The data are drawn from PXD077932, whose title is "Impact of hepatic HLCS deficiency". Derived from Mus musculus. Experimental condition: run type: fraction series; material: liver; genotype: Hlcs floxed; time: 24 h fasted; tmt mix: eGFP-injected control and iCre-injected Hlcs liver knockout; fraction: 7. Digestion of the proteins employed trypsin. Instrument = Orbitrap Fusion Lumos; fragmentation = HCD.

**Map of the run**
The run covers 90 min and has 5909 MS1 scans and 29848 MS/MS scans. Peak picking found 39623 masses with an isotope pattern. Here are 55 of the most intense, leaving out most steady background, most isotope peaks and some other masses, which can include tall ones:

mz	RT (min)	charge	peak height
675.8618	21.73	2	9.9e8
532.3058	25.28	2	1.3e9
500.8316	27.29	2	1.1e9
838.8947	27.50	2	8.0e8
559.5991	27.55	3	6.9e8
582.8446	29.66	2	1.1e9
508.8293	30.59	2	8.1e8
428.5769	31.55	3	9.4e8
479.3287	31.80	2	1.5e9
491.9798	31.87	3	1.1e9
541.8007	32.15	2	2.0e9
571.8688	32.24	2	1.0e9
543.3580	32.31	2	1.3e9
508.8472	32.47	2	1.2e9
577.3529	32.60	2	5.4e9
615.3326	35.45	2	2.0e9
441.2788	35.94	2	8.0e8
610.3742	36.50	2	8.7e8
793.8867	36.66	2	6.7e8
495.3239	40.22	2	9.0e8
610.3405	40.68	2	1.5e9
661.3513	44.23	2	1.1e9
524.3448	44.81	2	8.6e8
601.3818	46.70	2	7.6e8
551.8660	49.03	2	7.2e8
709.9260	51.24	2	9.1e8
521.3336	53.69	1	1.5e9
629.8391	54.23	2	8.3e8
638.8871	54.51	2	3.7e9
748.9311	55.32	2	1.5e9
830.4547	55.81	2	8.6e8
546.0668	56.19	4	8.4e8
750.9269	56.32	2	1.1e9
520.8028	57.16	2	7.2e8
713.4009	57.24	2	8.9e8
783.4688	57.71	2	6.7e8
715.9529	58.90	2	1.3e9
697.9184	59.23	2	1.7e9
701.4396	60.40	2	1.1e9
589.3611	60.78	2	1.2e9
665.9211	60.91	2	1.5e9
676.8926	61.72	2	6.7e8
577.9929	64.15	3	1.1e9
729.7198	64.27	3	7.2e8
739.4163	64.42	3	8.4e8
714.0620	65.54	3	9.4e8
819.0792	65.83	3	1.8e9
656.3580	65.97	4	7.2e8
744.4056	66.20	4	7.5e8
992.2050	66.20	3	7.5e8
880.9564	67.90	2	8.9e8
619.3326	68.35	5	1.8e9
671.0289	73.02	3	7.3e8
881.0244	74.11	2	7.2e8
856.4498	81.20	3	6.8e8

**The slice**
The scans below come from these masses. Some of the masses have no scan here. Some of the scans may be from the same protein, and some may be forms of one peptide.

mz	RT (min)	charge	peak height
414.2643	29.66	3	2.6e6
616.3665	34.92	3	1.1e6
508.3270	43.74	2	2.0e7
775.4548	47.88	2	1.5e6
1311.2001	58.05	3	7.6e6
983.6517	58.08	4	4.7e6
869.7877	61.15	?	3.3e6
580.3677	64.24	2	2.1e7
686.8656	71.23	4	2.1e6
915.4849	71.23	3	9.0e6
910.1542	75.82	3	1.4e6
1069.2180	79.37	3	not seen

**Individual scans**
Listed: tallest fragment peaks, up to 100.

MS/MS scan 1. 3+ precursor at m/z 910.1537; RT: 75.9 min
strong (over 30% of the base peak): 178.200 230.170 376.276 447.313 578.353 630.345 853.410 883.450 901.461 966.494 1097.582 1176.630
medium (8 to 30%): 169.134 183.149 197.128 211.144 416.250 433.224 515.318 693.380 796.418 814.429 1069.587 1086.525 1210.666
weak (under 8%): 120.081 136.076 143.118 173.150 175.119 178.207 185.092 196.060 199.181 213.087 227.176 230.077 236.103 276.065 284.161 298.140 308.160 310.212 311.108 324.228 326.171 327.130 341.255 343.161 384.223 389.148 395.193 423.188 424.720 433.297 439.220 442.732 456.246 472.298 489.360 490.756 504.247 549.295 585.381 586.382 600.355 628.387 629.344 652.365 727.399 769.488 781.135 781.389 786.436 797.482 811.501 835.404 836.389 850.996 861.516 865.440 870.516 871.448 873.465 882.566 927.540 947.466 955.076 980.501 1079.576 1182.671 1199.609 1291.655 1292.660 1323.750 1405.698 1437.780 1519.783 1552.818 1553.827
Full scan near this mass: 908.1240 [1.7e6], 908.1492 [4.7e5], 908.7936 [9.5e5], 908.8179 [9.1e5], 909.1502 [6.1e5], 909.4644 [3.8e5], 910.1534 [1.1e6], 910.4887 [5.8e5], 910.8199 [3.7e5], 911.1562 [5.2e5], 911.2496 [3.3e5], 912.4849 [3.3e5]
Candidate: (+229.16)-WVDPSSPVLLNDPILC(+57.02)DMAK(+229.16)
Confidence: secure, 99%
From: Aldo-keto reductase family 1, member C19 (Akr1c19, G3X9Y6)
Assigned peaks: 169.134 (PV-CO internal), 183.149 (PI-CO internal), 185.092 (PS internal), 197.128 (PV internal), 199.181 (LL-CO internal), 211.144 (PI internal), 213.087 (DP internal), 227.176 (LL internal), 230.077 (ND internal), 230.170 (cleaved tag), 276.065 (C(+57.02)D internal), 284.161 (SPV internal), 310.212 (PVL internal), 324.228 (PIL internal), 326.171 (DPI internal), 327.130 (NDP internal), 343.161 (LND internal), 376.276 (y1), 389.148 (LC(+57.02)D internal), 416.250 (b1), 447.313 (y2), 456.246 (LLND internal), 515.318 (b2), 578.353 (y3), 630.345 (b3), 652.365 (PVLLND internal), 693.380 (y4), 727.399 (b4), 786.436 (a5), 796.418 (b5-H2O), 814.429 (b5), 835.404 (y5-H2O), 836.389 (y5-NH3), 853.410 (y5), 873.465 (a6), 883.450 (b6-H2O), 901.461 (b6), 966.494 (y6), 980.501 (b7-H2O), 1069.587 (a8), 1079.576 (y7), 1097.582 (b8), 1176.630 (y8), 1182.671 (a9), 1210.666 (b9), 1291.655 (y9), 1292.660 (y9 isotope), 1323.750 (b10), 1405.698 (y10), 1437.780 (b11), 1552.818 (b12), 1553.827 (b12 isotope)

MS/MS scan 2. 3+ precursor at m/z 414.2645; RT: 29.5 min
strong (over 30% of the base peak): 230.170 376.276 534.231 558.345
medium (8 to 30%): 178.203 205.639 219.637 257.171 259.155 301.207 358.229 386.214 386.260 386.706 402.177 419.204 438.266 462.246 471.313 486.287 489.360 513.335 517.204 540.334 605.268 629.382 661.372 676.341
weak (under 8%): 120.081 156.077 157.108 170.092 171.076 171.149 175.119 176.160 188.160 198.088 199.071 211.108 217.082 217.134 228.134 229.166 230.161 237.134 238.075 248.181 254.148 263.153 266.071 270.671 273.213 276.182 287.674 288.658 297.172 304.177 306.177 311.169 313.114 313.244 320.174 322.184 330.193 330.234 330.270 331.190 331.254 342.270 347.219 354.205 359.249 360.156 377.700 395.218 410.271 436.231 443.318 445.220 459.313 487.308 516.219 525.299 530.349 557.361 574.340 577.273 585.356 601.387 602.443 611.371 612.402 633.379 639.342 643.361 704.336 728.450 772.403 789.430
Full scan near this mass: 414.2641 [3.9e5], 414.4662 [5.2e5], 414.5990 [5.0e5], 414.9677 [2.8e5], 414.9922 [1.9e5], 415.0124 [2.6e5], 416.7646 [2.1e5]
Candidate: (+229.16)-QISAVHK(+229.16)
Confidence: favoured, 80%
Other contenders: another sequence or form [outside chance, 20%]
From: Coiled-coil domain-containing protein 93 (Ccdc93, Q7TQK5), if the peptide is right
Assigned peaks: 230.170 (cleaved tag), 257.171 (y2^2+), 330.234 (a1), 358.229 (b1), 359.249 (y1-NH3), 376.276 (y1), 443.318 (a2), 471.313 (b2), 513.335 (y2), 530.349 (a3), 540.334 (b3-H2O), 558.345 (b3), 601.387 (a4), 611.371 (b4-H2O), 612.402 (y3), 629.382 (b4), 728.450 (b5)

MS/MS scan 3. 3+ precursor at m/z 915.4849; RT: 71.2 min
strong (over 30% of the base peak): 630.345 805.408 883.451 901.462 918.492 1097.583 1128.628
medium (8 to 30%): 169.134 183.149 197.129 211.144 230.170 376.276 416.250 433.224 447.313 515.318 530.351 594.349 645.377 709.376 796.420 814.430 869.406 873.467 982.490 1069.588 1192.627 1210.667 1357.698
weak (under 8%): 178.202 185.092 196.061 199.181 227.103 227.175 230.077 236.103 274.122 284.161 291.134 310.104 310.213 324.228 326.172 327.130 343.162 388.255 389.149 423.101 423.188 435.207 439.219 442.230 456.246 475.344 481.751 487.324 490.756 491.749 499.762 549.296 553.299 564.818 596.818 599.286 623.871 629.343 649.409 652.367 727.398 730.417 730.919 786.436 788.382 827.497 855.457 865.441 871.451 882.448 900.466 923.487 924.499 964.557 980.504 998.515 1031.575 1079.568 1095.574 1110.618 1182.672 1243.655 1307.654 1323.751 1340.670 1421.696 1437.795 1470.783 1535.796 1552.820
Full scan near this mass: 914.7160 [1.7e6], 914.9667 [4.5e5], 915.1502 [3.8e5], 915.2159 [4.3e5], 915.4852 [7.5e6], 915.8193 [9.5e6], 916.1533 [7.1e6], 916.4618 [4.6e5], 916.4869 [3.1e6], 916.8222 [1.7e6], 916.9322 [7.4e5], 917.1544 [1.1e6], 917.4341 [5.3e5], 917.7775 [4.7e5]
Relative to scan 1, the neutral mass is about 15.99 Da heavier. Recurring here: scan 1's b6, b8, b9, b10, b11, b12, y1 and y2. Moved by the same mass: scan 1's y3 to 594.349, y4 to 709.376, y5 to 869.406, y6 to 982.490, y7 to 1095.574.
Candidate: (+229.16)-WVDPSSPVLLNDPILC(+57.02)DM(+15.99)AK(+229.16)
Confidence: secure, 99%
From: Aldo-keto reductase family 1, member C19 (Akr1c19, G3X9Y6)
Assigned peaks: 169.134 (PV-CO internal), 183.149 (PI-CO internal), 185.092 (PS internal), 197.129 (PV internal), 199.181 (LL-CO internal), 211.144 (PI internal), 227.175 (LL internal), 230.077 (ND internal), 230.170 (cleaved tag), 274.122 (LC(+57.02) internal), 284.161 (SPV internal), 310.213 (PVL internal), 324.228 (PIL internal), 326.172 (DPI internal), 327.130 (NDP internal), 343.162 (LND internal), 376.276 (y1), 388.255 (a1), 389.149 (LC(+57.02)D internal), 416.250 (b1), 423.101 (C(+57.02)DM(+15.99) internal), 435.207 (y5^2+), 447.313 (y2), 456.246 (LLND internal), 487.324 (a2), 491.749 (y6^2+), 515.318 (b2), 530.351 (y3-CH4SO), 564.818 (y8-CH4SO^2+), 594.349 (y3), 596.818 (y8^2+), 599.286 (PILC(+57.02)D internal), 630.345 (b3), 645.377 (y4-CH4SO), 652.367 (PVLLND internal), 709.376 (y4), 727.398 (b4), 786.436 (a5), 796.420 (b5-H2O), 805.408 (y5-CH4SO), 814.430 (b5), 869.406 (y5), 873.467 (a6), 883.451 (b6-H2O), 901.462 (b6), 918.492 (y6-CH4SO), 980.504 (b7-H2O), 982.490 (y6), 998.515 (b7), 1031.575 (y7-CH4SO), 1069.588 (a8), 1079.568 (b8-H2O), 1095.574 (y7), 1097.583 (b8), 1128.628 (y8-CH4SO), 1182.672 (a9), 1192.627 (y8), 1210.667 (b9), 1243.655 (y9-CH4SO), 1307.654 (y9), 1323.751 (b10), 1357.698 (y10-CH4SO), 1421.696 (y10), 1437.795 (b11), 1470.783 (y11-CH4SO), 1535.796 (b12-NH3), 1552.820 (b12)

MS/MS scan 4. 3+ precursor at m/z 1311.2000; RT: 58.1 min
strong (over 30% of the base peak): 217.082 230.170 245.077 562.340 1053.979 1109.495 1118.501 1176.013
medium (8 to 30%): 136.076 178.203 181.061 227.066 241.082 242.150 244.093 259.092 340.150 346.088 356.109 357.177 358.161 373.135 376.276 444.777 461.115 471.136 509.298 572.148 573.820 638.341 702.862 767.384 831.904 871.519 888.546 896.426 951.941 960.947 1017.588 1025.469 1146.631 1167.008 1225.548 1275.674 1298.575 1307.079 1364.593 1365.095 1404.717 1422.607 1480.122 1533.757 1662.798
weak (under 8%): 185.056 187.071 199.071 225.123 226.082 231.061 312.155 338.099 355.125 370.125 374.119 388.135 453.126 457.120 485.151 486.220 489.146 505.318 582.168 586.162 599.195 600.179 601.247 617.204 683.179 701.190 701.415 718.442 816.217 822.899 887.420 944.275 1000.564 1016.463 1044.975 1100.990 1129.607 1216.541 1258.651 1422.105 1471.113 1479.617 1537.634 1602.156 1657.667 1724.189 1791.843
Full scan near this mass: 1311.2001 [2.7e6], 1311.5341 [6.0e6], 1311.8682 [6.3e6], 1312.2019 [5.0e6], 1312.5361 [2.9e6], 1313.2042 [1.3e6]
Candidate: DEIQDEEDDDDYVDEGEEEEEEEEEGLRGEK(+229.16)
Confidence: secure, 99%
From: Acidic leucine-rich nuclear phosphoprotein 32 family member E (Anp32e, P97822)
Assigned peaks: 136.076 (Y immonium), 187.071 (EG internal), 217.082 (a2), 227.066 (b2-H2O), 230.170 (cleaved tag), 231.061 (DD internal), 241.082 (EE-H2O internal), 242.150 (IQ internal), 244.093 (QD internal), 245.077 (b2), 259.092 (EE internal), 340.150 (b3-H2O), 346.088 (DDD internal), 355.125 (QDE-H2O internal), 356.109 (DEE-H2O internal), 357.177 (IQD internal), 358.161 (b3), 370.125 (EEE-H2O internal), 373.135 (QDE internal), 374.119 (DEE internal), 376.276 (y1), 388.135 (EEE internal), 444.777 (y6^2+), 461.115 (DDDD internal), 486.220 (b4), 489.146 (DEED internal), 505.318 (y2), 509.298 (y7^2+), 562.340 (y3), 573.820 (y8^2+), 601.247 (b5), 638.341 (y9^2+), 701.415 (y4-NH3), 702.862 (y10^2+), 718.442 (y4), 767.384 (y11^2+), 822.899 (y12-H2O^2+), 831.904 (y12^2+), 871.519 (y6-NH3), 887.420 (y13-H2O^2+), 888.546 (y6), 896.426 (y13^2+), 951.941 (y14-H2O^2+), 960.947 (y14^2+), 1000.564 (y7-NH3), 1016.463 (y15-H2O^2+), 1017.588 (y7), 1025.469 (y15^2+), 1044.975 (y16-H2O^2+), 1053.979 (y16^2+), 1109.495 (y17-H2O^2+), 1118.501 (y17^2+), 1129.607 (y8-NH3), 1146.631 (y8), 1167.008 (y18-H2O^2+), 1176.013 (y18^2+), 1216.541 (y19-H2O^2+), 1225.548 (y19^2+), 1258.651 (y9-NH3), 1275.674 (y9), 1298.575 (y20-NH3^2+), 1307.079 (y20^2+), 1364.593 (y21^2+), 1365.095 (y21^2+ isotope), 1404.717 (y10), 1422.105 (y22^2+), 1422.607 (y22^2+ isotope), 1471.113 (y23-NH3^2+), 1479.617 (y23^2+), 1480.122 (y23^2+ isotope), 1533.757 (y11), 1657.667 (y26-NH3^2+), 1662.798 (y12), 1791.843 (y13)

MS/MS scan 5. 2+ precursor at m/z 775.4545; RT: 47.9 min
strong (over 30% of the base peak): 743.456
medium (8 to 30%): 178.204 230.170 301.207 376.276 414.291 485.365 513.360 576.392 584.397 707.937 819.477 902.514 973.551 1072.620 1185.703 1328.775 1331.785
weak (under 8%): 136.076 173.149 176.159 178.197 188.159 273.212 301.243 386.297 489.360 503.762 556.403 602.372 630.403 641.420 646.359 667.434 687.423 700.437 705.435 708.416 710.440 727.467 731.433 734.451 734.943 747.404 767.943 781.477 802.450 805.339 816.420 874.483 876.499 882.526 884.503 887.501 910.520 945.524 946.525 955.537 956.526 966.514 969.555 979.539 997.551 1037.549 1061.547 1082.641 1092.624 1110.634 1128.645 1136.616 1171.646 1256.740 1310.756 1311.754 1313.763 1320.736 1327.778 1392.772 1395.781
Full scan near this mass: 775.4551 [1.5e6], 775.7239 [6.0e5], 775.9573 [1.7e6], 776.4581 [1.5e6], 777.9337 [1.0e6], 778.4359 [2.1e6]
Candidate: (+229.16)-ALVAM(+15.99)NESLK(+229.16)
Confidence: secure, 99%
From: Coiled-coil domain-containing protein 93 (Ccdc93, Q7TQK5)
Assigned peaks: 230.170 (cleaved tag), 273.212 (a1), 301.207 (b1), 376.276 (y1), 386.297 (a2), 414.291 (b2), 485.365 (a3), 489.360 (y2), 513.360 (b3), 556.403 (a4), 576.392 (y3), 584.397 (b4), 667.434 (b5-CH4SO), 687.423 (y4-H2O), 705.435 (y4), 731.433 (b5), 743.456 (precursor-CH4SO^2+), 781.477 (b6-CH4SO), 802.450 (y5-NH3), 819.477 (y5), 902.514 (y6-CH4SO), 910.520 (b7-CH4SO), 966.514 (y6), 973.551 (y7-CH4SO), 997.551 (b8-CH4SO), 1037.549 (y7), 1061.547 (b8), 1072.620 (y8-CH4SO), 1110.634 (b9-CH4SO), 1136.616 (y8), 1185.703 (y9-CH4SO)

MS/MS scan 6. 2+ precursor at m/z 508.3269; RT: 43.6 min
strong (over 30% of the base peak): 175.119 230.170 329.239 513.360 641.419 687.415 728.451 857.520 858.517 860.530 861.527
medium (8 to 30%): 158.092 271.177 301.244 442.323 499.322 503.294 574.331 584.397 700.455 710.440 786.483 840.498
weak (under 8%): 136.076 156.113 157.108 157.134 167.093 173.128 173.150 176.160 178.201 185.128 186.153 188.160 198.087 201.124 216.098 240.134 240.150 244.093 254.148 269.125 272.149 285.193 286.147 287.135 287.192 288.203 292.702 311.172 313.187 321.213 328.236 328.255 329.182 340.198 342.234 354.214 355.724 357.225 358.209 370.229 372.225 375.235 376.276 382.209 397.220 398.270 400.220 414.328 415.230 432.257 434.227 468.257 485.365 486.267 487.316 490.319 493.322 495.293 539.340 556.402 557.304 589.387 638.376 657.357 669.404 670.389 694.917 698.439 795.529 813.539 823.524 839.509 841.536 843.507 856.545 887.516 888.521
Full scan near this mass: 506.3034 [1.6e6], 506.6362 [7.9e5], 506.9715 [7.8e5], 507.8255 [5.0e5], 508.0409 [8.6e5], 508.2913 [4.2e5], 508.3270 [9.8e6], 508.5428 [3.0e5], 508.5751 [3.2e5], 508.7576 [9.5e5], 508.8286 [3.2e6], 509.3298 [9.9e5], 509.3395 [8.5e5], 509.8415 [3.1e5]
Candidate: (+229.16)-VLAAGSLR
Confidence: secure, 99%
From: Alanine--glyoxylate aminotransferase (Agxt, O35423)
Assigned peaks: 157.108 (y1-H2O), 157.134 (LA-CO internal), 158.092 (y1-NH3), 173.128 (SL-CO internal), 175.119 (y1), 185.128 (LA internal), 198.087 (AGS-H2O internal), 201.124 (SL internal), 216.098 (AGS internal), 230.170 (cleaved tag), 271.177 (y2-NH3), 287.135 (AAGS internal), 288.203 (y2), 301.244 (a1), 313.187 (LAAG internal), 329.182 (AGSL internal), 329.239 (b1), 357.225 (y3-H2O), 358.209 (y3-NH3), 375.235 (y3), 414.328 (a2), 415.230 (y4-NH3), 432.257 (y4), 442.323 (b2), 485.365 (a3), 486.267 (y5-NH3), 499.322 (precursor-H2O^2+), 503.294 (y5), 513.360 (b3), 556.402 (a4), 557.304 (y6-NH3), 574.331 (y6), 584.397 (b4), 641.419 (b5), 669.404 (y7-H2O), 670.389 (y7-NH3), 687.415 (y7), 700.455 (a6), 710.440 (b6-H2O), 728.451 (b6), 813.539 (a7), 823.524 (b7-H2O), 841.536 (b7)

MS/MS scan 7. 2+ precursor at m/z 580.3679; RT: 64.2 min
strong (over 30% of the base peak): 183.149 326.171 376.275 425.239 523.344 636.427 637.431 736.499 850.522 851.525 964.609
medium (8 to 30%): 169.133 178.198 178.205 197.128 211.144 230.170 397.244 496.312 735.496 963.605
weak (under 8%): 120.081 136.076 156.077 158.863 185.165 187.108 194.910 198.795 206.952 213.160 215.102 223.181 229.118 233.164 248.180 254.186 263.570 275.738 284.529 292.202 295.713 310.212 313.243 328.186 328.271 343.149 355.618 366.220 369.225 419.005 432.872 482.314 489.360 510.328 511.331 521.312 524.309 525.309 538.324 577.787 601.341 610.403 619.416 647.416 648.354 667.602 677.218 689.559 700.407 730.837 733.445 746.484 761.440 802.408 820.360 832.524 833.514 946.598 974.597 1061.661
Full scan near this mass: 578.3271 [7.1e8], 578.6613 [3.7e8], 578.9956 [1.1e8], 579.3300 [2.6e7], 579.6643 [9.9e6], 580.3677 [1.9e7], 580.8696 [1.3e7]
Candidate: VPLDVIFK(+229.16)
Confidence: secure, 99%
From: Lysosome-associated membrane glycoprotein 2 (Lamp2, P17047)
Assigned peaks: 120.081 (F immonium), 169.133 (a2), 183.149 (PL-CO internal), 185.165 (VI-CO internal), 187.108 (DV-CO internal), 197.128 (b2), 211.144 (PL internal), 213.160 (VI internal), 215.102 (DV internal), 229.118 (LD internal), 230.170 (cleaved tag), 292.202 (b3-H2O), 310.212 (b3), 326.171 (PLD internal), 328.186 (LDV internal), 376.275 (y1), 397.244 (a4), 425.239 (b4), 496.312 (a5), 523.344 (y2), 524.309 (b5), 538.324 (PLDVI internal), 636.427 (y3), 735.496 (y4), 850.522 (y5), 963.605 (y6)

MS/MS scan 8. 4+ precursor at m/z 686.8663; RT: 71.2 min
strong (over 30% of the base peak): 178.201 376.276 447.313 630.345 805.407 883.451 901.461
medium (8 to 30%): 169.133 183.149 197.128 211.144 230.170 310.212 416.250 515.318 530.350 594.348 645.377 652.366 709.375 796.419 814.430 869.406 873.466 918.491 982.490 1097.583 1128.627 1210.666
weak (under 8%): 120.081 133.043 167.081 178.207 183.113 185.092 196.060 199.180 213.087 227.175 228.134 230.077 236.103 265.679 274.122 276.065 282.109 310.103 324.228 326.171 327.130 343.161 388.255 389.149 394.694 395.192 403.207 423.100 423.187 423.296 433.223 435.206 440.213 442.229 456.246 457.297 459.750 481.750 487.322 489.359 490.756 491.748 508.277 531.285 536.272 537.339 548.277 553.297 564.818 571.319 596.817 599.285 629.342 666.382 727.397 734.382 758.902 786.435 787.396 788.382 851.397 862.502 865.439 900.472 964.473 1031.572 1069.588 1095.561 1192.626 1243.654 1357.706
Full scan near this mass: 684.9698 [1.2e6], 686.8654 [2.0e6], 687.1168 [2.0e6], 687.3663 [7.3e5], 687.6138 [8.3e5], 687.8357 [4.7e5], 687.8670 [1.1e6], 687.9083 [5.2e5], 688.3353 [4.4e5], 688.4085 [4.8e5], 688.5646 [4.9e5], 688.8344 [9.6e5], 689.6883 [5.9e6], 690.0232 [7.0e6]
The same neutral mass as scan 3, in a different charge state and at about the same time. Recurring here: scan 3's y3, y4, y5, y5^2+, y6, y6^2+, y8 and y8^2+.
Candidate: (+229.16)-WVDPSSPVLLNDPILC(+57.02)DM(+15.99)AK(+229.16)
Confidence: secure, 99%
From: Aldo-keto reductase family 1, member C19 (Akr1c19, G3X9Y6)
Assigned peaks: 133.043 (C(cam) immonium), 167.081 (PS-H2O internal), 169.133 (PV-CO internal), 183.149 (PI-CO internal), 185.092 (PS internal), 197.128 (PV internal), 199.180 (LL-CO internal), 211.144 (PI internal), 213.087 (DP internal), 227.175 (LL internal), 228.134 (LN internal), 230.077 (ND internal), 230.170 (cleaved tag), 274.122 (LC(+57.02) internal), 276.065 (C(+57.02)D internal), 310.212 (PVL internal), 324.228 (PIL internal), 326.171 (DPI internal), 327.130 (NDP internal), 343.161 (LND internal), 376.276 (y1), 388.255 (a1), 389.149 (LC(+57.02)D internal), 403.207 (y5-CH4SO^2+), 416.250 (b1), 423.100 (C(+57.02)DM(+15.99) internal), 423.296 (PVLL internal), 435.206 (y5^2+), 440.213 (LNDP internal), 447.313 (y2), 456.246 (LLND internal), 459.750 (y6-CH4SO^2+), 487.322 (a2), 491.748 (y6^2+), 515.318 (b2), 530.350 (y3-CH4SO), 537.339 (PVLLN internal), 564.818 (y8-CH4SO^2+), 594.348 (y3), 596.817 (y8^2+), 599.285 (PILC(+57.02)D internal), 630.345 (b3), 645.377 (y4-CH4SO), 652.366 (PVLLND internal), 709.375 (y4), 727.397 (b4), 786.435 (a5), 796.419 (b5-H2O), 805.407 (y5-CH4SO), 814.430 (b5), 851.397 (y5-H2O), 869.406 (y5), 873.466 (a6), 883.451 (b6-H2O), 901.461 (b6), 918.491 (y6-CH4SO), 964.473 (y6-H2O), 982.490 (y6), 1031.572 (y7-CH4SO), 1069.588 (a8), 1097.583 (b8), 1128.627 (y8-CH4SO), 1192.626 (y8), 1210.666 (b9), 1243.654 (y9-CH4SO), 1357.706 (y10-CH4SO)

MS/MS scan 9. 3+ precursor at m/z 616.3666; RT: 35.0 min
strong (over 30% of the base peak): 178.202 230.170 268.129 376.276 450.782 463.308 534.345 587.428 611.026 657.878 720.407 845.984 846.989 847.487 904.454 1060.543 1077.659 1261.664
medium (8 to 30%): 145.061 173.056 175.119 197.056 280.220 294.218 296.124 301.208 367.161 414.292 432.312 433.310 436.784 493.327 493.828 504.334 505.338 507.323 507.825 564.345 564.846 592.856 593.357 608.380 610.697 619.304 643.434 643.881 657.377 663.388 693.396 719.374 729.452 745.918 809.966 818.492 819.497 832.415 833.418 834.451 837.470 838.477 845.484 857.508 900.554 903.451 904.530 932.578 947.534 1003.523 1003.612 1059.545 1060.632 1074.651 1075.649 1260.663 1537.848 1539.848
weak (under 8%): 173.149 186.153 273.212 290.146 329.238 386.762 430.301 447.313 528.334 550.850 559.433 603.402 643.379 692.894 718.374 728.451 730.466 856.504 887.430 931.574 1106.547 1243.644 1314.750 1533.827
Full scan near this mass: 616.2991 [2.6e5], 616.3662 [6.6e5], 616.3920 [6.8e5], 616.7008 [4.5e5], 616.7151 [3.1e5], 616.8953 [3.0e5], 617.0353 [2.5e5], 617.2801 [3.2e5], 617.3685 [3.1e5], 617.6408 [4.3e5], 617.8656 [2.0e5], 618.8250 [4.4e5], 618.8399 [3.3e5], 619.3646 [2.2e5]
Candidate: (+229.16)-K(+229.16)PSELNGEASK(+229.16)
Confidence: secure, 99%
From: CD44 antigen (Cd44, P15379)
Assigned peaks: 230.170 (cleaved tag), 294.218 (b1^2+), 376.276 (y1), 450.782 (b4^2+), 463.308 (y2), 507.323 (b5^2+), 534.345 (y3), 559.433 (a1), 564.345 (b6^2+), 587.428 (b1), 592.856 (b7^2+), 610.697 (precursor-NH3^3+), 611.026 (precursor-NH3^3+ isotope), 657.377 (b8^2+), 663.388 (y4), 692.894 (b9^2+), 720.407 (y5), 834.451 (y6), 900.554 (b4), 947.534 (y7), 1059.545 (y8-NH3), 1243.644 (y10-NH3), 1260.663 (y10)

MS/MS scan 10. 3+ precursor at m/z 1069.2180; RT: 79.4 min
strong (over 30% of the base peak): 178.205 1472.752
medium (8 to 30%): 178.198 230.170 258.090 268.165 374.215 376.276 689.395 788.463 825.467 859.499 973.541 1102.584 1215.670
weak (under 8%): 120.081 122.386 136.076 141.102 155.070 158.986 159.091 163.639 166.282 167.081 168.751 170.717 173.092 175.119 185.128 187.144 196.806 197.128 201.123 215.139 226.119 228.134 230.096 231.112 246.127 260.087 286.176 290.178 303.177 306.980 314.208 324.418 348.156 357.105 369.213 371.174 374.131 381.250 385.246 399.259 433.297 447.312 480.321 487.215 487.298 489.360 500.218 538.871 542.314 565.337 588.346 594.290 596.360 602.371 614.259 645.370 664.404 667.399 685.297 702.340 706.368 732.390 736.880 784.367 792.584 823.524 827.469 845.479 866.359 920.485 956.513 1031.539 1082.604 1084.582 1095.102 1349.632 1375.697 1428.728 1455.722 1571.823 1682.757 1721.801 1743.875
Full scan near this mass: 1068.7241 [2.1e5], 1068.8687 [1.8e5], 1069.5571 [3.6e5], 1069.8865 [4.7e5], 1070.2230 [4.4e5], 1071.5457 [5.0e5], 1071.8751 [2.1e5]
Candidate: LATLVTTYVDAINSGDVPC(+57.02)LENAVTTLAQR
Confidence: secure, 99%
From: Guanylate-binding protein 7 (Gbp7, Q91Z40)
Assigned peaks: 136.076 (Y immonium), 173.092 (AT internal), 175.119 (y1), 185.128 (b2), 187.144 (TL-CO internal), 197.128 (VP internal), 201.123 (VT internal), 215.139 (TL internal), 228.134 (IN internal), 230.096 (PC(+57.02)-CO internal), 258.090 (PC(+57.02) internal), 260.087 (SGD internal), 268.165 (b3-H2O), 286.176 (b3), 303.177 (y2), 314.208 (TLV internal), 371.174 (PC(+57.02)L internal), 374.131 (NSGD internal), 374.215 (y3), 381.250 (b4-H2O), 385.246 (ATLV internal), 399.259 (b4), 480.321 (b5-H2O), 487.298 (y4), 500.218 (PC(+57.02)LE internal), 588.346 (y5), 614.259 (PC(+57.02)LEN internal), 685.297 (PC(+57.02)LENA internal), 689.395 (y6), 736.880 (y13^2+), 788.463 (y7), 845.479 (b8-H2O), 859.499 (y8), 956.513 (y9-NH3), 973.541 (y9), 1084.582 (y10-H2O), 1102.584 (y10), 1215.670 (y11), 1375.697 (y12), 1455.722 (y13-NH3), 1472.752 (y13), 1571.823 (y14), 1743.875 (y16)

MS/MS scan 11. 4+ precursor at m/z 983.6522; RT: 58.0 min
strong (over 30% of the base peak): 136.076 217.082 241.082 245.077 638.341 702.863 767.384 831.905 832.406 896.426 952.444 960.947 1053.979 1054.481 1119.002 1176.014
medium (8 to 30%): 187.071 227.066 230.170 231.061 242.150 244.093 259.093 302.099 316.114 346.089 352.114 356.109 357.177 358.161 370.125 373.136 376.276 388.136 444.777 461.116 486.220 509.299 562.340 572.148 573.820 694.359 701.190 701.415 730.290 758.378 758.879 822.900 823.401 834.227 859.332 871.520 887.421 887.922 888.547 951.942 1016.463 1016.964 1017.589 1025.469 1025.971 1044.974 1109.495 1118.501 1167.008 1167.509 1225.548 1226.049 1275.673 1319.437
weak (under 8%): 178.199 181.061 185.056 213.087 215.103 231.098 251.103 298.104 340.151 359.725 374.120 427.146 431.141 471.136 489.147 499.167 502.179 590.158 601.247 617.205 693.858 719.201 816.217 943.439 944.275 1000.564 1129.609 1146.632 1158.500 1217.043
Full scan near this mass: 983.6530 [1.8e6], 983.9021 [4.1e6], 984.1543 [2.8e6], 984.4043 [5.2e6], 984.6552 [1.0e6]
Same neutral mass as scan 4, at another charge and at about the same time. The peaks in common include scan 4's y12^2+, y13^2+, y14^2+, y15^2+, y16^2+, y17^2+, y18^2+ and y19^2+.
Candidate: DEIQDEEDDDDYVDEGEEEEEEEEEGLRGEK(+229.16)
Confidence: secure, 99%
From: Acidic leucine-rich nuclear phosphoprotein 32 family member E (Anp32e, P97822)
Assigned peaks: 136.076 (Y immonium), 187.071 (EG internal), 215.103 (VD internal), 217.082 (a2), 227.066 (b2-H2O), 230.170 (cleaved tag), 231.061 (DD internal), 231.098 (EE-CO internal), 241.082 (EE-H2O internal), 242.150 (IQ internal), 244.093 (QD internal), 245.077 (b2), 259.093 (EE internal), 298.104 (EGE-H2O internal), 302.099 (DEG internal), 316.114 (EGE internal), 340.151 (b3-H2O), 346.089 (DDD internal), 356.109 (DEE-H2O internal), 357.177 (IQD internal), 358.161 (b3), 359.725 (y4^2+), 370.125 (EEE-H2O internal), 373.136 (QDE internal), 374.120 (DEE internal), 376.276 (y1), 388.136 (EEE internal), 431.141 (DEGE internal), 444.777 (y6^2+), 461.116 (DDDD internal), 486.220 (b4), 489.147 (DEED internal), 502.179 (QDEE internal), 509.299 (y7^2+), 562.340 (y3), 573.820 (y8^2+), 601.247 (b5), 638.341 (y9^2+), 693.858 (y10-H2O^2+), 694.359 (y10-H2O^2+ isotope), 701.415 (y4-NH3), 702.863 (y10^2+), 730.290 (b6), 758.378 (y11-H2O^2+), 758.879 (y11-H2O^2+ isotope), 767.384 (y11^2+), 822.900 (y12-H2O^2+), 823.401 (y12-H2O^2+ isotope), 831.905 (y12^2+), 832.406 (y12^2+ isotope), 859.332 (b7), 871.520 (y6-NH3), 887.421 (y13-H2O^2+), 887.922 (y13-H2O^2+ isotope), 888.547 (y6), 896.426 (y13^2+), 951.942 (y14-H2O^2+), 952.444 (y14-H2O^2+ isotope), 960.947 (y14^2+), 1000.564 (y7-NH3), 1016.463 (y15-H2O^2+), 1016.964 (y15-NH3^2+), 1017.589 (y7), 1025.469 (y15^2+), 1025.971 (y15^2+ isotope), 1044.974 (y16-H2O^2+), 1053.979 (y16^2+), 1054.481 (y16^2+ isotope), 1109.495 (y17-H2O^2+), 1118.501 (y17^2+), 1119.002 (y17^2+ isotope), 1129.609 (y8-NH3), 1146.632 (y8), 1167.008 (y18-H2O^2+), 1167.509 (y18-NH3^2+), 1176.014 (y18^2+), 1217.043 (y19-NH3^2+), 1225.548 (y19^2+), 1226.049 (y19^2+ isotope), 1275.673 (y9), 1319.437 (b11)

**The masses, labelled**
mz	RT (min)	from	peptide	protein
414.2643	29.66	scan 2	(+229.16)-QISAVHK(+229.16) (uncertain)	Ccdc93, if the peptide is right
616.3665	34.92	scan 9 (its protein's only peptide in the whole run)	(+229.16)-K(+229.16)PSELNGEASK(+229.16)	Cd44 (rests on one peptide)
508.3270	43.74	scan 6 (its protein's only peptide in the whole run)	(+229.16)-VLAAGSLR	Agxt (rests on one peptide)
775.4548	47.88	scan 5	(+229.16)-ALVAM(+15.99)NESLK(+229.16)	Ccdc93
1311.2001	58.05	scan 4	DEIQDEEDDDDYVDEGEEEEEEEEEGLRGEK(+229.16)	Anp32e
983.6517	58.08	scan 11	DEIQDEEDDDDYVDEGEEEEEEEEEGLRGEK(+229.16)	Anp32e
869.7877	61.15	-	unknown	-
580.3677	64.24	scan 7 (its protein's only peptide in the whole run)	VPLDVIFK(+229.16)	Lamp2 (rests on one peptide)
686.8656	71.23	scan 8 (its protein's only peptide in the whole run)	(+229.16)-WVDPSSPVLLNDPILC(+57.02)DM(+15.99)AK(+229.16)	Akr1c19 (rests on one peptide)
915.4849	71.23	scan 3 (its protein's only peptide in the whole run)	(+229.16)-WVDPSSPVLLNDPILC(+57.02)DM(+15.99)AK(+229.16)	Akr1c19 (rests on one peptide)
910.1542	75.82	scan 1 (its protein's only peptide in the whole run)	(+229.16)-WVDPSSPVLLNDPILC(+57.02)DMAK(+229.16)	Akr1c19 (rests on one peptide)
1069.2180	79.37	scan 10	LATLVTTYVDAINSGDVPC(+57.02)LENAVTTLAQR	Gbp7